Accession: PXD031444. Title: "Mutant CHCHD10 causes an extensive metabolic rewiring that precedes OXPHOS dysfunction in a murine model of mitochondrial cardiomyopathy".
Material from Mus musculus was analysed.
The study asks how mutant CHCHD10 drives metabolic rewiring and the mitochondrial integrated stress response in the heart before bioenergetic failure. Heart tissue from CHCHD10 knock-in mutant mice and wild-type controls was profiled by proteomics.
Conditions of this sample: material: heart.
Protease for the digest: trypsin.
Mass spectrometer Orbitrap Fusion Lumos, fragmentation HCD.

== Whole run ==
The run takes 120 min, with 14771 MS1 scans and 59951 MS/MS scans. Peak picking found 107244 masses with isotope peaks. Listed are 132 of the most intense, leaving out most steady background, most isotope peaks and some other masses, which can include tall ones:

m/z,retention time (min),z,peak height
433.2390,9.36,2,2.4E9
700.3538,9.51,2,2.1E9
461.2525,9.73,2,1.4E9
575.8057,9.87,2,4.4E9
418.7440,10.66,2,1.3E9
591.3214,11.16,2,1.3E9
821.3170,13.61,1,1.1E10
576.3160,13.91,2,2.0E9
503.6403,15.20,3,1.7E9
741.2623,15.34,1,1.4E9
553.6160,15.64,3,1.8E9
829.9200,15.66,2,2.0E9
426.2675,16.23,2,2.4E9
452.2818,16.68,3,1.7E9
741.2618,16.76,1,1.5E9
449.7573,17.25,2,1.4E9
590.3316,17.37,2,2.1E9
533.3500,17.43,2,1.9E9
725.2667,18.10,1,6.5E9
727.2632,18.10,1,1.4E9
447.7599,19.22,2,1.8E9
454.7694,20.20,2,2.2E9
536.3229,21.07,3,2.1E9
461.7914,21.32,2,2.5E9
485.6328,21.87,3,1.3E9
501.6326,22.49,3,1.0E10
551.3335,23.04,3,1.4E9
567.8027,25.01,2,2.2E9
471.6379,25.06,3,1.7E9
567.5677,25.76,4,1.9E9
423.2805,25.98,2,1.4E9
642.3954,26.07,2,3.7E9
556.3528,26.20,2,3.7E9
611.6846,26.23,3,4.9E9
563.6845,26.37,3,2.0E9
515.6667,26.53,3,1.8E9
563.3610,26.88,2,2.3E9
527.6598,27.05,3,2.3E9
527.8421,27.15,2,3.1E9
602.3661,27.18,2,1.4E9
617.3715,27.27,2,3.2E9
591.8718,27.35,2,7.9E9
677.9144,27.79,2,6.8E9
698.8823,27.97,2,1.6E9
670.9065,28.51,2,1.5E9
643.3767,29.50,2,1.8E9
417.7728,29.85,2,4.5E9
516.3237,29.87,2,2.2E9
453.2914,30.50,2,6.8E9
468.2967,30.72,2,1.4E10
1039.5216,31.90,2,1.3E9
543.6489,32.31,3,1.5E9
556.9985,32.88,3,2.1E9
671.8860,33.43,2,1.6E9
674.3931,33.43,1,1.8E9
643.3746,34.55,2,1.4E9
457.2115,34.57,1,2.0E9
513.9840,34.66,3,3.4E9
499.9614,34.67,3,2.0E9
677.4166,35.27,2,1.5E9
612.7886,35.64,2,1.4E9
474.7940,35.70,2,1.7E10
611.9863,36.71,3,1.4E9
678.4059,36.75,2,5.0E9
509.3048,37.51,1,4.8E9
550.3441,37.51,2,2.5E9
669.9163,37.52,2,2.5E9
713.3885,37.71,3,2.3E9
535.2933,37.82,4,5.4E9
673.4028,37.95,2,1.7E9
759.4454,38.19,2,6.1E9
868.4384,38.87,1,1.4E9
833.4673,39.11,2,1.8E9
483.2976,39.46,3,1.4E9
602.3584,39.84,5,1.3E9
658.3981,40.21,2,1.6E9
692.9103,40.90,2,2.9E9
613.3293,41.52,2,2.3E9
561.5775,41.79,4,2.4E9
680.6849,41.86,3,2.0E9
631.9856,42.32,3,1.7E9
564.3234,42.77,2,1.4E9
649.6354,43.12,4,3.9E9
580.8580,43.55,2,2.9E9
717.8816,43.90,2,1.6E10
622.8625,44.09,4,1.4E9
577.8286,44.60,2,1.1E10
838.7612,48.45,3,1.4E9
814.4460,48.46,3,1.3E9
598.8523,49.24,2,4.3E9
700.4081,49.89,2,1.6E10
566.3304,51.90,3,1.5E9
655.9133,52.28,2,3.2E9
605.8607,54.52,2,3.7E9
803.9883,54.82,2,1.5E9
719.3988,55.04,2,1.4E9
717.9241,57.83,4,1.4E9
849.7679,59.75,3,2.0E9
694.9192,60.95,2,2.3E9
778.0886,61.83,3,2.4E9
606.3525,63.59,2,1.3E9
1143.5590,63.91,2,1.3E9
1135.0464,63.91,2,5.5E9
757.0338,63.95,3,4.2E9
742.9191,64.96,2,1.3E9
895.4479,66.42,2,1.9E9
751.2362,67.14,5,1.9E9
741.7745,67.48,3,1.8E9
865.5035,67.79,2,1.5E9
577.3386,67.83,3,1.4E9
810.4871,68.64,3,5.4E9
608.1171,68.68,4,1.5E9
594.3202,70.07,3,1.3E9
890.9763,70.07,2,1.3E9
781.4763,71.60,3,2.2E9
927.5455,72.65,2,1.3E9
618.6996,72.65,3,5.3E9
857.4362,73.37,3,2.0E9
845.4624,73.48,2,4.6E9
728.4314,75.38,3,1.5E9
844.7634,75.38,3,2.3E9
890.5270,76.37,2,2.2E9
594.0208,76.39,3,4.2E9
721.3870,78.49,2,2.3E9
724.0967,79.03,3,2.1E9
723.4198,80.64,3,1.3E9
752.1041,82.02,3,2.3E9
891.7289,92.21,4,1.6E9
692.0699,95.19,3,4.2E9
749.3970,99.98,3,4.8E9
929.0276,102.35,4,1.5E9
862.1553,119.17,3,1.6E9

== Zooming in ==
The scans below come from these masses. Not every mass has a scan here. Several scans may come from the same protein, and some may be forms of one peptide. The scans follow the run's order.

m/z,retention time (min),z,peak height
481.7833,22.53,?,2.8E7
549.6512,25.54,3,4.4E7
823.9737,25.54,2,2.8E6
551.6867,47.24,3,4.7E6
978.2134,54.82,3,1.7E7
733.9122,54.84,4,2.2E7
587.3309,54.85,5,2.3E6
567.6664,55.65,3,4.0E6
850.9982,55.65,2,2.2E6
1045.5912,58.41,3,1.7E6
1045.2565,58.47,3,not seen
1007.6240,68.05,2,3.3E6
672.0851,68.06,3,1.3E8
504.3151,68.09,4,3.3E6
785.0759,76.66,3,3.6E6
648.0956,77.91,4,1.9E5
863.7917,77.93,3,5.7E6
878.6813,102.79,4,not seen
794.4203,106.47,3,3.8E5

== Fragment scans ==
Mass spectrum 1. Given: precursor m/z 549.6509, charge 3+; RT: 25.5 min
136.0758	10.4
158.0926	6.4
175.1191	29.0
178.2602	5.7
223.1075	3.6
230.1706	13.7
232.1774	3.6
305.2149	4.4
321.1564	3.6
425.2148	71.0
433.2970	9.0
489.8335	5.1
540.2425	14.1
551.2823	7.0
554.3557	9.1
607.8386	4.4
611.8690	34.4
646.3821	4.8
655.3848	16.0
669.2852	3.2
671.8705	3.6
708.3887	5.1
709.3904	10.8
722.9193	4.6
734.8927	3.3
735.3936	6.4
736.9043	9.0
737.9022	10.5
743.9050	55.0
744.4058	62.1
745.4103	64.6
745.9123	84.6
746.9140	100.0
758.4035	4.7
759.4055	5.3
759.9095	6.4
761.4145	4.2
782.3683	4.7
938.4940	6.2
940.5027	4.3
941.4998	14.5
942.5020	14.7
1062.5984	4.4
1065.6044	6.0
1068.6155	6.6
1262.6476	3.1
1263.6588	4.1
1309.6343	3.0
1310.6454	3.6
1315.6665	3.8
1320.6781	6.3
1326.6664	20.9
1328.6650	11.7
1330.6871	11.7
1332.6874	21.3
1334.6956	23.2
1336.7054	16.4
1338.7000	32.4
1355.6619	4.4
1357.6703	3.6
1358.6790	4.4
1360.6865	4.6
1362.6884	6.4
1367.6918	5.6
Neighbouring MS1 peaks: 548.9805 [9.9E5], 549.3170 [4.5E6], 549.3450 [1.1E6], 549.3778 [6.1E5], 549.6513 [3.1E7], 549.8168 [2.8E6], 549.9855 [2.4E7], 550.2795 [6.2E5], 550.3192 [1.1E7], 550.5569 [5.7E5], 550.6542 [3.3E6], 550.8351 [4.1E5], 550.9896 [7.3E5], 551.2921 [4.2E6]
Proposed peptide: [TMTpro]-QK[TMTpro]LEDSYR
Certainty: confident
From: Spectrin alpha chain, non-erythrocytic 1 (Sptan1, P16546)
Labelled peaks: 136.08 [immonium Y] | 158.09 [y1-NH3] | 175.12 [y1] | 305.21 [tag ion] | 321.16 [y2-NH3] | 425.21 [y3] | 489.83 [b3²⁺] | 540.24 [y4] | 554.36 [b4²⁺] | 607.84 [y7²⁺] | 611.87 [b5²⁺] | 646.38 [b6-H2O²⁺] | 655.38 [b6²⁺] | 669.29 [y5] | 782.37 [y6]

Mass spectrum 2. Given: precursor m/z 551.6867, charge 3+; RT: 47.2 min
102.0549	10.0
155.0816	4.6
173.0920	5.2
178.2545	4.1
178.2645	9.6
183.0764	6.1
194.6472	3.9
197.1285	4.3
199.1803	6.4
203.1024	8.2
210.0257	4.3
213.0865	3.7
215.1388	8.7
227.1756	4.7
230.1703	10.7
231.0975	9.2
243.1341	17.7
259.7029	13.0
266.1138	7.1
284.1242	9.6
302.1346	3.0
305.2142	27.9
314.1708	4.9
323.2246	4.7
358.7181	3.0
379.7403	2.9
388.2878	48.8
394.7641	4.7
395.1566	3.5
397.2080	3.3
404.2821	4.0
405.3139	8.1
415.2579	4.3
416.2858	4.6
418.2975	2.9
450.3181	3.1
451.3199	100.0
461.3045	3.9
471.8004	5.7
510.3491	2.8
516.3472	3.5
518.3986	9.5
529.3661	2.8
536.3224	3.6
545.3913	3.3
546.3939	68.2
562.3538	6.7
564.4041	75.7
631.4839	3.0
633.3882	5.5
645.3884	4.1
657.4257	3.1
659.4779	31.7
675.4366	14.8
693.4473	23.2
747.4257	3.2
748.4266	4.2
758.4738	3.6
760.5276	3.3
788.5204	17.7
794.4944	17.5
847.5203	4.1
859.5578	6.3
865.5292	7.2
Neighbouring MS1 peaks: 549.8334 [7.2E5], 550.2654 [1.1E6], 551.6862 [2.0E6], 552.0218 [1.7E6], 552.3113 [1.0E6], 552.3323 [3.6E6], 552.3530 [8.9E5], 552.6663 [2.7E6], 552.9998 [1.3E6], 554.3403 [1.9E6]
Proposed peptide: K[TMTpro]LLEATELK[TMTpro]
Certainty: leaning
Competing matches: [TMTpro]-KLLEATELK[TMTpro] (doubtful)
Localization is not certain.
From: Spectrin alpha chain, non-erythrocytic 1 (Sptan1, P16546)
Labelled peaks (best match): 102.05 [immonium E] | 155.08 [internal AT-H2O] | 173.09 [internal AT] | 199.18 [internal LL-CO] | 203.10 [internal TE-CO] | 213.09 [internal TE-H2O] | 215.14 [internal LE-CO] | 227.18 [internal LL] | 231.10 [internal TE] | 243.13 [internal LE] | 284.12 [internal EAT-H2O] | 302.13 [internal EAT] | 305.21 [tag ion] | 314.17 [internal LEA] | 394.76 [b4²⁺] | 405.31 [a1] | 451.32 [y1] | 471.80 [b6-H2O²⁺] | 518.40 [a2] | 529.37 [b2-NH3] | 536.32 [b7-H2O²⁺] | 546.39 [b2] | 564.40 [y2] | 631.48 [a3] | 659.48 [b3] | 675.44 [y3-H2O] | 693.45 [y3] | 760.53 [a4] | 788.52 [b4] | 794.49 [y4] | 847.52 [y5-H2O] | 859.56 [b5] | 865.53 [y5]

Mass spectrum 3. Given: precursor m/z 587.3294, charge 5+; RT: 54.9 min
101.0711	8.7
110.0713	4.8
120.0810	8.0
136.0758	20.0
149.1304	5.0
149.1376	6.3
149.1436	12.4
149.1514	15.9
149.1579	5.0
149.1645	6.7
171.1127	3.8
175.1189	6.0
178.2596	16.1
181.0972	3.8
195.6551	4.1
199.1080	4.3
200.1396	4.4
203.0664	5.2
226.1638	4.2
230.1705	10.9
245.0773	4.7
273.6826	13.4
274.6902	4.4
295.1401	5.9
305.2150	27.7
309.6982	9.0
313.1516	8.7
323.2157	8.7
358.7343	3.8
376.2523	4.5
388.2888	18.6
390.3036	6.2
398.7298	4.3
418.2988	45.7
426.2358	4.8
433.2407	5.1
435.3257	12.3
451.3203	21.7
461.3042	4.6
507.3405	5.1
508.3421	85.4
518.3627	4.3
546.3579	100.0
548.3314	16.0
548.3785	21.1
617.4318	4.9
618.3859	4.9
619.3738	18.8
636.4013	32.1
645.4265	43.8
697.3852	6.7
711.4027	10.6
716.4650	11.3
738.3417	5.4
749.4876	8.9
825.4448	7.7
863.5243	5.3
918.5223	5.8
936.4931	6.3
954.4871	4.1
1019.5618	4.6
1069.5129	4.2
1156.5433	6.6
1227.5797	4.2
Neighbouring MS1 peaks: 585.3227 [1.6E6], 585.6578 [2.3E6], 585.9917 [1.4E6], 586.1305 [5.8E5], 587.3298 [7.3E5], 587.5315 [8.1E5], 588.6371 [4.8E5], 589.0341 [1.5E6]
Proposed peptide: [TMTpro]-LQVASDENYK[TMTpro]DPTNLQGK[TMTpro]
Certainty: confident
From: Spectrin alpha chain, non-erythrocytic 1 (Sptan1, P16546)
Labelled peaks: 101.07 [immonium Q] | 136.08 [immonium Y] | 171.11 [internal VA] | 181.10 [internal PT-H2O] | 199.11 [internal PT] | 203.07 [internal SD] | 226.16 [y1²⁺] | 245.08 [internal DE] | 295.14 [internal PTN-H2O] | 305.22 [tag ion] | 313.15 [internal PTN] | 390.30 [a1] | 418.30 [b1] | 426.24 [internal PTNL] | 451.32 [y1] | 508.34 [y2] | 518.36 [a2] | 546.36 [b2] | 617.43 [a3] | 618.39 [y3-H2O] | 619.37 [y3-NH3] | 636.40 [y3] | 645.43 [b3] | 711.40 [internal YK[TMTpro]D] | 716.47 [b4] | 749.49 [y4] | 825.44 [internal NYK[TMTpro]D] | 863.52 [y5] | 918.52 [b6]

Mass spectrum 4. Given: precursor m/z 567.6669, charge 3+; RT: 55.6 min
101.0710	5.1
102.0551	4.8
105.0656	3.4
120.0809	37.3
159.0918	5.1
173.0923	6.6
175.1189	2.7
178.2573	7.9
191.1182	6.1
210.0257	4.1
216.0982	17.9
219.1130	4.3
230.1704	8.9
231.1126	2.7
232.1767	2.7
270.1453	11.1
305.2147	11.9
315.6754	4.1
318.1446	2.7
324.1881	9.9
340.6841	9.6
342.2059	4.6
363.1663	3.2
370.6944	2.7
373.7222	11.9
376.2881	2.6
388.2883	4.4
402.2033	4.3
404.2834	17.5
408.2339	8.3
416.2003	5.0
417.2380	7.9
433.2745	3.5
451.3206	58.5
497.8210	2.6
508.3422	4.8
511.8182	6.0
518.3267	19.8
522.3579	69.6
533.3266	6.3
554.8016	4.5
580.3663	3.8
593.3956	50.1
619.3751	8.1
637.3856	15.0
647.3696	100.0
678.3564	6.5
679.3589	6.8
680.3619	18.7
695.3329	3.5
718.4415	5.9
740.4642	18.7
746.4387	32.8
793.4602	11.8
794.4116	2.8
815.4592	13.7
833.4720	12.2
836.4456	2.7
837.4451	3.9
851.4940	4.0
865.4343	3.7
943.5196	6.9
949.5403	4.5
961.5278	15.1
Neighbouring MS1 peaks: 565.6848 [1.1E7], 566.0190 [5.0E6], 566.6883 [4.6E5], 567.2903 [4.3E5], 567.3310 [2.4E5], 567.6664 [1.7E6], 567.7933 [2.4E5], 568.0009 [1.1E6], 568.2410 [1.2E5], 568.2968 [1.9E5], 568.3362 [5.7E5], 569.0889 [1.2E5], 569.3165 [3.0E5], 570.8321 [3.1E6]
Proposed peptide: [TMTpro]-VNEVSQFAAK[TMTpro]
Certainty: confident
From: Spectrin alpha chain, non-erythrocytic 1 (Sptan1, P16546)
Labelled peaks: 101.07 [immonium Q] | 102.06 [immonium E] | 120.08 [immonium F] | 191.12 [internal FA-CO] | 216.10 [internal SQ] | 219.11 [internal FA] | 305.21 [tag ion] | 363.17 [internal SQF] | 376.29 [a1] | 404.28 [b1] | 451.32 [y1] | 518.33 [b2] | 522.36 [y2] | 593.40 [y3] | 619.38 [a3] | 647.37 [b3] | 718.44 [a4] | 740.46 [y4] | 746.44 [b4] | 815.46 [b5-H2O] | 833.47 [b5] | 851.49 [y5-NH3] | 943.52 [b6-H2O] | 961.53 [b6]

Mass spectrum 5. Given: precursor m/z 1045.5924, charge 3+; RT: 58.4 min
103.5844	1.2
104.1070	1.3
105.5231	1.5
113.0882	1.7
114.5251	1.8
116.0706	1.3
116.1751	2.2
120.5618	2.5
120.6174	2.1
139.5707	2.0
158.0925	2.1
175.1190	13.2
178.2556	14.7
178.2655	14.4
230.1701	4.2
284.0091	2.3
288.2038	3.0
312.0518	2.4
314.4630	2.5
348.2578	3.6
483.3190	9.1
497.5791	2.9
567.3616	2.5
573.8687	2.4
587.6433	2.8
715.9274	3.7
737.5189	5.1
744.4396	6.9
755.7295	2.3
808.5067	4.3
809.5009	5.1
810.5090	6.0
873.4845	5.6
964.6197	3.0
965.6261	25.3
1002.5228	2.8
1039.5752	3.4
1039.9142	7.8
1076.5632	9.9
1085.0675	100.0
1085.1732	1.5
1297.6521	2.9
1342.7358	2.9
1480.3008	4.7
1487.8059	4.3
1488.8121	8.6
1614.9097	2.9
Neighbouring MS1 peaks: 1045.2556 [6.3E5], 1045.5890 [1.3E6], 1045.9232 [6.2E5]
Proposed peptide: [TMTpro]-K[TMTpro]LDPAQSASRENLLEEQGSIALR at M+1
Certainty: fairly confident
From: Spectrin alpha chain, non-erythrocytic 1 (Sptan1, P16546)
Labelled peaks: 158.09 [y1-NH3] | 175.12 [y1] | 288.20 [y2] | 483.32 [b3²⁺] | 567.36 [b5²⁺] | 737.52 [b1] | 744.44 [y7] | 873.48 [y8] | 965.63 [b3] | 1002.52 [y9] | 1039.58 [precursor-NH3³⁺] | 1039.91 [precursor-NH3³⁺+i] | 1076.56 [y20-NH3²⁺] | 1085.07 [y20²⁺] | 1342.74 [y12]

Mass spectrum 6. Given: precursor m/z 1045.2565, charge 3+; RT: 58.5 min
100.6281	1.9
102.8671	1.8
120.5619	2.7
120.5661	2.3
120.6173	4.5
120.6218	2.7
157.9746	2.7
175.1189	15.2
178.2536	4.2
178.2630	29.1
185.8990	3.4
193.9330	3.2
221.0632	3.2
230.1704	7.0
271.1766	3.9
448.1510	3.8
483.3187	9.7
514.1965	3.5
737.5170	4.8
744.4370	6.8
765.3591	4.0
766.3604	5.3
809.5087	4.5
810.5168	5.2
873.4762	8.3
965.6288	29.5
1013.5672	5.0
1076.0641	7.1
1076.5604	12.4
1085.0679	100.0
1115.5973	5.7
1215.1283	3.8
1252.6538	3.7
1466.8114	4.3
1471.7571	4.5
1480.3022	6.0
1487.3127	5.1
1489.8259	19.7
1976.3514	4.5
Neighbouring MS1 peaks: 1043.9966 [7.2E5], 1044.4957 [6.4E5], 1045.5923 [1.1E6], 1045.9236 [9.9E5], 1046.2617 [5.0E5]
Proposed peptide: [TMTpro]-K[TMTpro]LDPAQSASRENLLEEQGSIALR
Certainty: fairly confident
From: Spectrin alpha chain, non-erythrocytic 1 (Sptan1, P16546)
Labelled peaks: 175.12 [y1] | 271.18 [y2-NH3] | 483.32 [b3²⁺] | 737.52 [b1] | 744.44 [y7] | 873.48 [y8] | 965.63 [b3] | 1076.06 [y20-H2O²⁺] | 1076.56 [y20-NH3²⁺] | 1085.07 [y20²⁺] | 1115.60 [y10]

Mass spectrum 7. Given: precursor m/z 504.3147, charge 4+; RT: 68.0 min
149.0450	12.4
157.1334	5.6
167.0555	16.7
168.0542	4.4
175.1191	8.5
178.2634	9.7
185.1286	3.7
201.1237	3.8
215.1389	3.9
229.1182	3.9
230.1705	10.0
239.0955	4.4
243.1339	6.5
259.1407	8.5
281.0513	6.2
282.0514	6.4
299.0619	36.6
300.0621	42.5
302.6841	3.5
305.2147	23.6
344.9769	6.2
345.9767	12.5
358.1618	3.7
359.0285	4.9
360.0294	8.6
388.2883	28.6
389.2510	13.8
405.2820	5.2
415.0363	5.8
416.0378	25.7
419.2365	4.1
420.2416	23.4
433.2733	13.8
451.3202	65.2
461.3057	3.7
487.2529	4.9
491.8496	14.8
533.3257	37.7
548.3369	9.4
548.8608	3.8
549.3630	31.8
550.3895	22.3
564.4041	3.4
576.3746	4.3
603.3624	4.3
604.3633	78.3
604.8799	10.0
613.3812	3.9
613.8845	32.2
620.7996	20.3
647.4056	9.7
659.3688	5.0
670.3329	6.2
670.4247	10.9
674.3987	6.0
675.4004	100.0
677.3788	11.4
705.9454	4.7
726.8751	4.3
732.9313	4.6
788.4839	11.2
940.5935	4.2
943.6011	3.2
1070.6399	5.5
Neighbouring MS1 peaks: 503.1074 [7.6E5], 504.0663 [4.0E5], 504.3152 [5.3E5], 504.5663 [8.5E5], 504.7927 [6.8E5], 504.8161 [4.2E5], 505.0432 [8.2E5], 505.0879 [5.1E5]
Proposed peptide: [TMTpro]-DLAALEDK[TMTpro]VK[TMTpro]
Certainty: confident
From: Spectrin alpha chain, non-erythrocytic 1 (Sptan1, P16546)
Labelled peaks: 157.13 [internal LA-CO] | 185.13 [internal LA] | 215.14 [internal LE-CO] | 243.13 [internal LE] | 305.21 [tag ion] | 358.16 [internal LED] | 420.24 [b1] | 451.32 [y1] | 491.85 [y3²⁺] | 533.33 [b2] | 548.34 [internal DK[TMTpro]] | 549.36 [y4²⁺] | 550.39 [y2] | 604.36 [b3] | 604.88 [y5-H2O²⁺] | 613.88 [y5²⁺] | 647.41 [a4] | 659.37 [internal EDK[TMTpro]-H2O] | 670.42 [y6²⁺] | 675.40 [b4] | 677.38 [internal EDK[TMTpro]] | 705.95 [y7²⁺] | 732.93 [b8²⁺] | 788.48 [b5]

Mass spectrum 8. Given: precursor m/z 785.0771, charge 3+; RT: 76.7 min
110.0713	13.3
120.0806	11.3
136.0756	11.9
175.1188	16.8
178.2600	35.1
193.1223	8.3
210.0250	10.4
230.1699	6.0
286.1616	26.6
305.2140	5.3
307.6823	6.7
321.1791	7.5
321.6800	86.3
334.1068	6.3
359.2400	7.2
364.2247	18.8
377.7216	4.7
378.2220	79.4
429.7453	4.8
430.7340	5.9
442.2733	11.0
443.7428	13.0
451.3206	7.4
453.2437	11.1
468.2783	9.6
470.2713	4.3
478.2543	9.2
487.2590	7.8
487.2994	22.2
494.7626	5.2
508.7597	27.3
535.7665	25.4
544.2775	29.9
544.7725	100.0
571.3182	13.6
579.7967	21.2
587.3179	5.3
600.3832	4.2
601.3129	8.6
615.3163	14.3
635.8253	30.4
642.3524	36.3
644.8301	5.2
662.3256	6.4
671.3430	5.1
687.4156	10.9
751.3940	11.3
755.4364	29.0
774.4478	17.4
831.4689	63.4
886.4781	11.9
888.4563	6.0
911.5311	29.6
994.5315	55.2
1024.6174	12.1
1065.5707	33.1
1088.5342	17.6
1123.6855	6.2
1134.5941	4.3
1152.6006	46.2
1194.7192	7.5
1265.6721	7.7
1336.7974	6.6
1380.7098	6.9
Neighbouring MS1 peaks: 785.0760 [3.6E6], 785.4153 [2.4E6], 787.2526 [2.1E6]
Proposed peptide: [TMTpro]-HEALMSDLSAYGSSIQALR
Certainty: confident
From: Spectrin alpha chain, non-erythrocytic 1 (Sptan1, P16546)
Labelled peaks: 110.07 [immonium H] | 136.08 [immonium Y] | 175.12 [y1] | 286.16 [b2²⁺] | 305.21 [tag ion] | 321.68 [b3²⁺] | 334.11 [internal MSD] | 359.24 [y3] | 378.22 [b4²⁺] | 442.27 [b1] | 443.74 [b5²⁺] | 470.27 [y4-NH3] | 478.25 [b6-H2O²⁺] | 487.26 [b6²⁺] | 487.30 [y4] | 535.77 [b7-H2O²⁺] | 544.77 [b7²⁺] | 571.32 [b2] | 600.38 [y5] | 601.31 [b8²⁺] | 635.83 [b9-H2O²⁺] | 642.35 [b3] | 644.83 [b9²⁺] | 671.34 [b10-H2O²⁺] | 687.42 [y6] | 755.44 [b4] | 774.45 [y7] | 831.47 [y8] | 886.48 [b5] | 994.53 [y9] | 1065.57 [y10] | 1088.53 [b7] | 1134.59 [y11-H2O] | 1152.60 [y11] | 1380.71 [y13]

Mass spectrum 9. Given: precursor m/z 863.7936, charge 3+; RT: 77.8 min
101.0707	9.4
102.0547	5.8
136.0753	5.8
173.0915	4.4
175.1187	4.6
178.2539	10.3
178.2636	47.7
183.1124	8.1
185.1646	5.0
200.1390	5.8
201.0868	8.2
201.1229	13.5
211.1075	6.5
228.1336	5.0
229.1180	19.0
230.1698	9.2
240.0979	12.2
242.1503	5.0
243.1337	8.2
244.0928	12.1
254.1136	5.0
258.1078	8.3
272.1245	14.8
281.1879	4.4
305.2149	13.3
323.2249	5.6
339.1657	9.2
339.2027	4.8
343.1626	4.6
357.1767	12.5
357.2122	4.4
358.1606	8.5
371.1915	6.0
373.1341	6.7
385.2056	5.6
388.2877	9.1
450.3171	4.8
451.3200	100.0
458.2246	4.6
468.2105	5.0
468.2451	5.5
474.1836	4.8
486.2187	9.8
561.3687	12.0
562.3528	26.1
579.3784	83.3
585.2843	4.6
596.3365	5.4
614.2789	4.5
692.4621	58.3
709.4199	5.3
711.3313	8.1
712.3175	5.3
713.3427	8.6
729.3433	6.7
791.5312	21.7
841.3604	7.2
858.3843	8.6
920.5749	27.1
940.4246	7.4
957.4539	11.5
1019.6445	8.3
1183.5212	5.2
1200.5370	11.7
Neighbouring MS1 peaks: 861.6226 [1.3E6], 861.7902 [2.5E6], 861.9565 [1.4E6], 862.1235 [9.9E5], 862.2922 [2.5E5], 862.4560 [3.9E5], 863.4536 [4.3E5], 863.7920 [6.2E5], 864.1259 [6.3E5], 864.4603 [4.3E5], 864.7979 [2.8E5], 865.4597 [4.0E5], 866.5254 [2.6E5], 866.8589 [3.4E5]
Proposed peptide: EAALTNEEVGADLEQVEVLQK[TMTpro]
Certainty: confident
From: Spectrin alpha chain, non-erythrocytic 1 (Sptan1, P16546)
Labelled peaks: 101.07 [immonium Q] | 102.05 [a1] | 173.09 [a2] | 200.14 [internal QV-CO] | 201.09 [b2] | 201.12 [internal EV-CO] | 211.11 [internal EV-H2O] | 228.13 [internal QV] | 229.12 [internal EV] | 240.10 [internal EQ-H2O] | 242.15 [internal LQ] | 243.13 [internal LE] | 244.09 [internal NE] | 254.11 [b3-H2O] | 258.11 [internal EQ] | 272.12 [b3] | 305.21 [tag ion] | 339.17 [internal EQV-H2O] | 343.16 [internal VGAD] | 357.18 [internal EQV] | 357.21 [a4] | 358.16 [internal EEV] | 371.19 [internal LEQ] | 373.13 [internal NEE] | 385.21 [b4] | 451.32 [y1] | 458.22 [internal LTNE] | 468.25 [b5-H2O] | 474.18 [internal TNEE] | 486.22 [internal DLEQ] | 561.37 [y2-H2O] | 562.35 [y2-NH3] | 579.38 [y2] | 692.46 [y3] | 711.33 [b7-H2O] | 712.32 [b7-NH3] | 729.34 [b7] | 791.53 [y4] | 841.36 [b8-NH3] | 858.38 [b8] | 920.57 [y5] | 940.42 [b9-NH3] | 957.45 [b9] | 1019.64 [y6] | 1183.52 [b12-NH3] | 1200.54 [b12]

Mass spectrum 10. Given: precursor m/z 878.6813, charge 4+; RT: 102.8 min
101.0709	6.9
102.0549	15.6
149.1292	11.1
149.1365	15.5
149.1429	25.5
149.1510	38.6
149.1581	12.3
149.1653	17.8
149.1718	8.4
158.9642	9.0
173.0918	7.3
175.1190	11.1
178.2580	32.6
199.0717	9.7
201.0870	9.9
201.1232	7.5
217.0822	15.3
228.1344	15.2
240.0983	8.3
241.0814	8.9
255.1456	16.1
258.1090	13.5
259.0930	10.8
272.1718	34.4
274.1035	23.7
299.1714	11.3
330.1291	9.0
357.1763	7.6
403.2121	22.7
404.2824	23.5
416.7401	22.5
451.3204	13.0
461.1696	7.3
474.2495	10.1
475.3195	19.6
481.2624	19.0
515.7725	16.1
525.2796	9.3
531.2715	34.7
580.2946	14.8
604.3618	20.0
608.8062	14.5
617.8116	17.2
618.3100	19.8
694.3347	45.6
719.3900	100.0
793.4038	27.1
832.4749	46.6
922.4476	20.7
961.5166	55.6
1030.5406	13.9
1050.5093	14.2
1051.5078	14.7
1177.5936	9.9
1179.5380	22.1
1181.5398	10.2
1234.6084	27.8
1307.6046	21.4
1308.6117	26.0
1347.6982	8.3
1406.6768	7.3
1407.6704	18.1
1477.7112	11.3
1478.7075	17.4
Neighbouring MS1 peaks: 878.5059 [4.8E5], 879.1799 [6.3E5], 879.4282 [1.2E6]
Proposed peptide: [TMTpro]-VAEDLESEGLMAEEVQAVQQ[Deamidated]QEVYGAMPR
Certainty: fairly confident
Competing matches: [TMTpro]-VAEDLESEGLMAEEVQAVQ[Deamidated]QQEVYGAMPR (doubtful); [TMTpro]-VAEDLESEGLMAEEVQAVQQQ[Deamidated]EVYGAMPR (doubtful)
Localization is not certain.
From: Spectrin alpha chain, non-erythrocytic 1 (Sptan1, P16546)
Labelled peaks (best match): 101.07 [immonium Q] | 102.05 [immonium E] | 173.09 [internal AE-CO] | 175.12 [y1] | 199.07 [internal ES-H2O] | 201.09 [internal AE] | 217.08 [internal ES] | 228.13 [internal VQ] | 241.08 [internal EE-H2O] | 255.15 [y2-NH3] | 258.11 [internal QQ[Deamidated]] | 259.09 [internal EE] | 272.17 [y2] | 274.10 [internal SEG] | 299.17 [internal VQA] | 330.13 [internal AEE] | 357.18 [internal EVQ] | 403.21 [y3] | 404.28 [b1] | 461.17 [internal MAEE] | 474.25 [y4] | 475.32 [b2] | 531.27 [y5] | 604.36 [b3] | 694.33 [y6] | 719.39 [b4] | 793.40 [y7] | 832.47 [b5] | 922.45 [y8] | 961.52 [b6] | 1030.54 [b7-H2O] | 1050.51 [y9] | 1051.51 [y9+i] | 1177.59 [b8] | 1179.54 [y10] | 1234.61 [b9] | 1307.60 [y11] | 1308.61 [y11+i] | 1347.70 [b10] | 1406.68 [y12] | 1477.71 [y13] | 1478.71 [y13+i]

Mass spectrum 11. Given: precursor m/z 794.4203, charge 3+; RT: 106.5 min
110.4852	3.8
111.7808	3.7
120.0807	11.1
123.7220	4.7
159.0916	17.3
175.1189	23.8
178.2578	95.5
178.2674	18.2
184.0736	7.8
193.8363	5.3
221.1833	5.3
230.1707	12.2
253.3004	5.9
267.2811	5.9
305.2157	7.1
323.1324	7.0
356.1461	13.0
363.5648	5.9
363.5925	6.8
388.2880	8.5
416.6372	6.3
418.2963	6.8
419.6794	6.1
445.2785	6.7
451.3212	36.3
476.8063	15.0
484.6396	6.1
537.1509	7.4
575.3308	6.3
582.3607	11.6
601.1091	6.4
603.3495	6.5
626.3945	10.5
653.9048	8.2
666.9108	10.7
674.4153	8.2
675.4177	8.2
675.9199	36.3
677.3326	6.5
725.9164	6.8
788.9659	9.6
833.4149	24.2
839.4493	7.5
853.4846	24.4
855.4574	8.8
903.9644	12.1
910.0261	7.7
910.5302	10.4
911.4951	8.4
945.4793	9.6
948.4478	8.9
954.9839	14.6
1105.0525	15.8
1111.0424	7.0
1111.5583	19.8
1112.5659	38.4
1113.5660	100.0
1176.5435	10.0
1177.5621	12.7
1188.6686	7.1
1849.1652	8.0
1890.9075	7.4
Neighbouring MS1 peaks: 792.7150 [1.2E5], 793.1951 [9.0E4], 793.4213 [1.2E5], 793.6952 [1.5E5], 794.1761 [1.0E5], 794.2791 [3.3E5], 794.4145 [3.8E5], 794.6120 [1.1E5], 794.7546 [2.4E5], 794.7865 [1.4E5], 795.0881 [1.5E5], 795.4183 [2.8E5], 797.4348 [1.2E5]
Proposed peptide: [TMTpro]-LQQLFRDVEDEETWIR
Certainty: confident
From: Spectrin alpha chain, non-erythrocytic 1 (Sptan1, P16546)
Labelled peaks: 120.08 [immonium F] | 159.09 [immonium W] | 175.12 [y1] | 305.22 [tag ion] | 418.30 [b1] | 575.33 [y4] | 603.35 [b7²⁺] | 674.42 [b3] | 833.41 [y6] | 839.45 [b11²⁺] | 903.96 [b12²⁺] | 945.48 [b13-H2O²⁺] | 948.45 [y7] | 1176.54 [y9] | 1188.67 [b7-NH3]

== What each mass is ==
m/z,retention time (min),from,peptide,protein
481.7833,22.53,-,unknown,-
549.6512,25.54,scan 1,[TMTpro]-QK[TMTpro]LEDSYR,Sptan1
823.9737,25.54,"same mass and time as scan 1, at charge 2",[TMTpro]-QK[TMTpro]LEDSYR,Sptan1
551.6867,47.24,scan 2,K[TMTpro]LLEATELK[TMTpro] (site uncertain),Sptan1
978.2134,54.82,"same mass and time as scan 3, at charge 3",[TMTpro]-LQVASDENYK[TMTpro]DPTNLQGK[TMTpro],Sptan1
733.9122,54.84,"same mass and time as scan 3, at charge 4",[TMTpro]-LQVASDENYK[TMTpro]DPTNLQGK[TMTpro],Sptan1
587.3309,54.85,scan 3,[TMTpro]-LQVASDENYK[TMTpro]DPTNLQGK[TMTpro],Sptan1
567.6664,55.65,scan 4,[TMTpro]-VNEVSQFAAK[TMTpro],Sptan1
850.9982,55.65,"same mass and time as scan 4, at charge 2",[TMTpro]-VNEVSQFAAK[TMTpro],Sptan1
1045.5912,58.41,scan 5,[TMTpro]-K[TMTpro]LDPAQSASRENLLEEQGSIALR at M+1,Sptan1
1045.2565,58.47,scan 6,[TMTpro]-K[TMTpro]LDPAQSASRENLLEEQGSIALR,Sptan1
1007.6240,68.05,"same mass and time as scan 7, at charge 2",[TMTpro]-DLAALEDK[TMTpro]VK[TMTpro],Sptan1
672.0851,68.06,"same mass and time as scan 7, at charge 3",[TMTpro]-DLAALEDK[TMTpro]VK[TMTpro],Sptan1
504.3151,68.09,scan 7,[TMTpro]-DLAALEDK[TMTpro]VK[TMTpro],Sptan1
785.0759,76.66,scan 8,[TMTpro]-HEALMSDLSAYGSSIQALR,Sptan1
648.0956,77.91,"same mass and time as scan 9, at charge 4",EAALTNEEVGADLEQVEVLQK[TMTpro],Sptan1
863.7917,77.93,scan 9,EAALTNEEVGADLEQVEVLQK[TMTpro],Sptan1
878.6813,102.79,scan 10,[TMTpro]-VAEDLESEGLMAEEVQAVQQ[Deamidated]QEVYGAMPR (site uncertain),Sptan1
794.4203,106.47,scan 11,[TMTpro]-LQQLFRDVEDEETWIR,Sptan1

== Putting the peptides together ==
- Scans 1, 2, 3, 4, 5, 6, 7, 8, 9, 10 and 11: 10 peptides of Spectrin alpha chain, non-erythrocytic 1 (Sptan1, P16546). These scans cover residues 38-45, 64-81, 205-214, 303-312, 662-670, 786-801, 932-950, 1023-1045, 1111-1131 and 1153-1181 of its 2472 residues.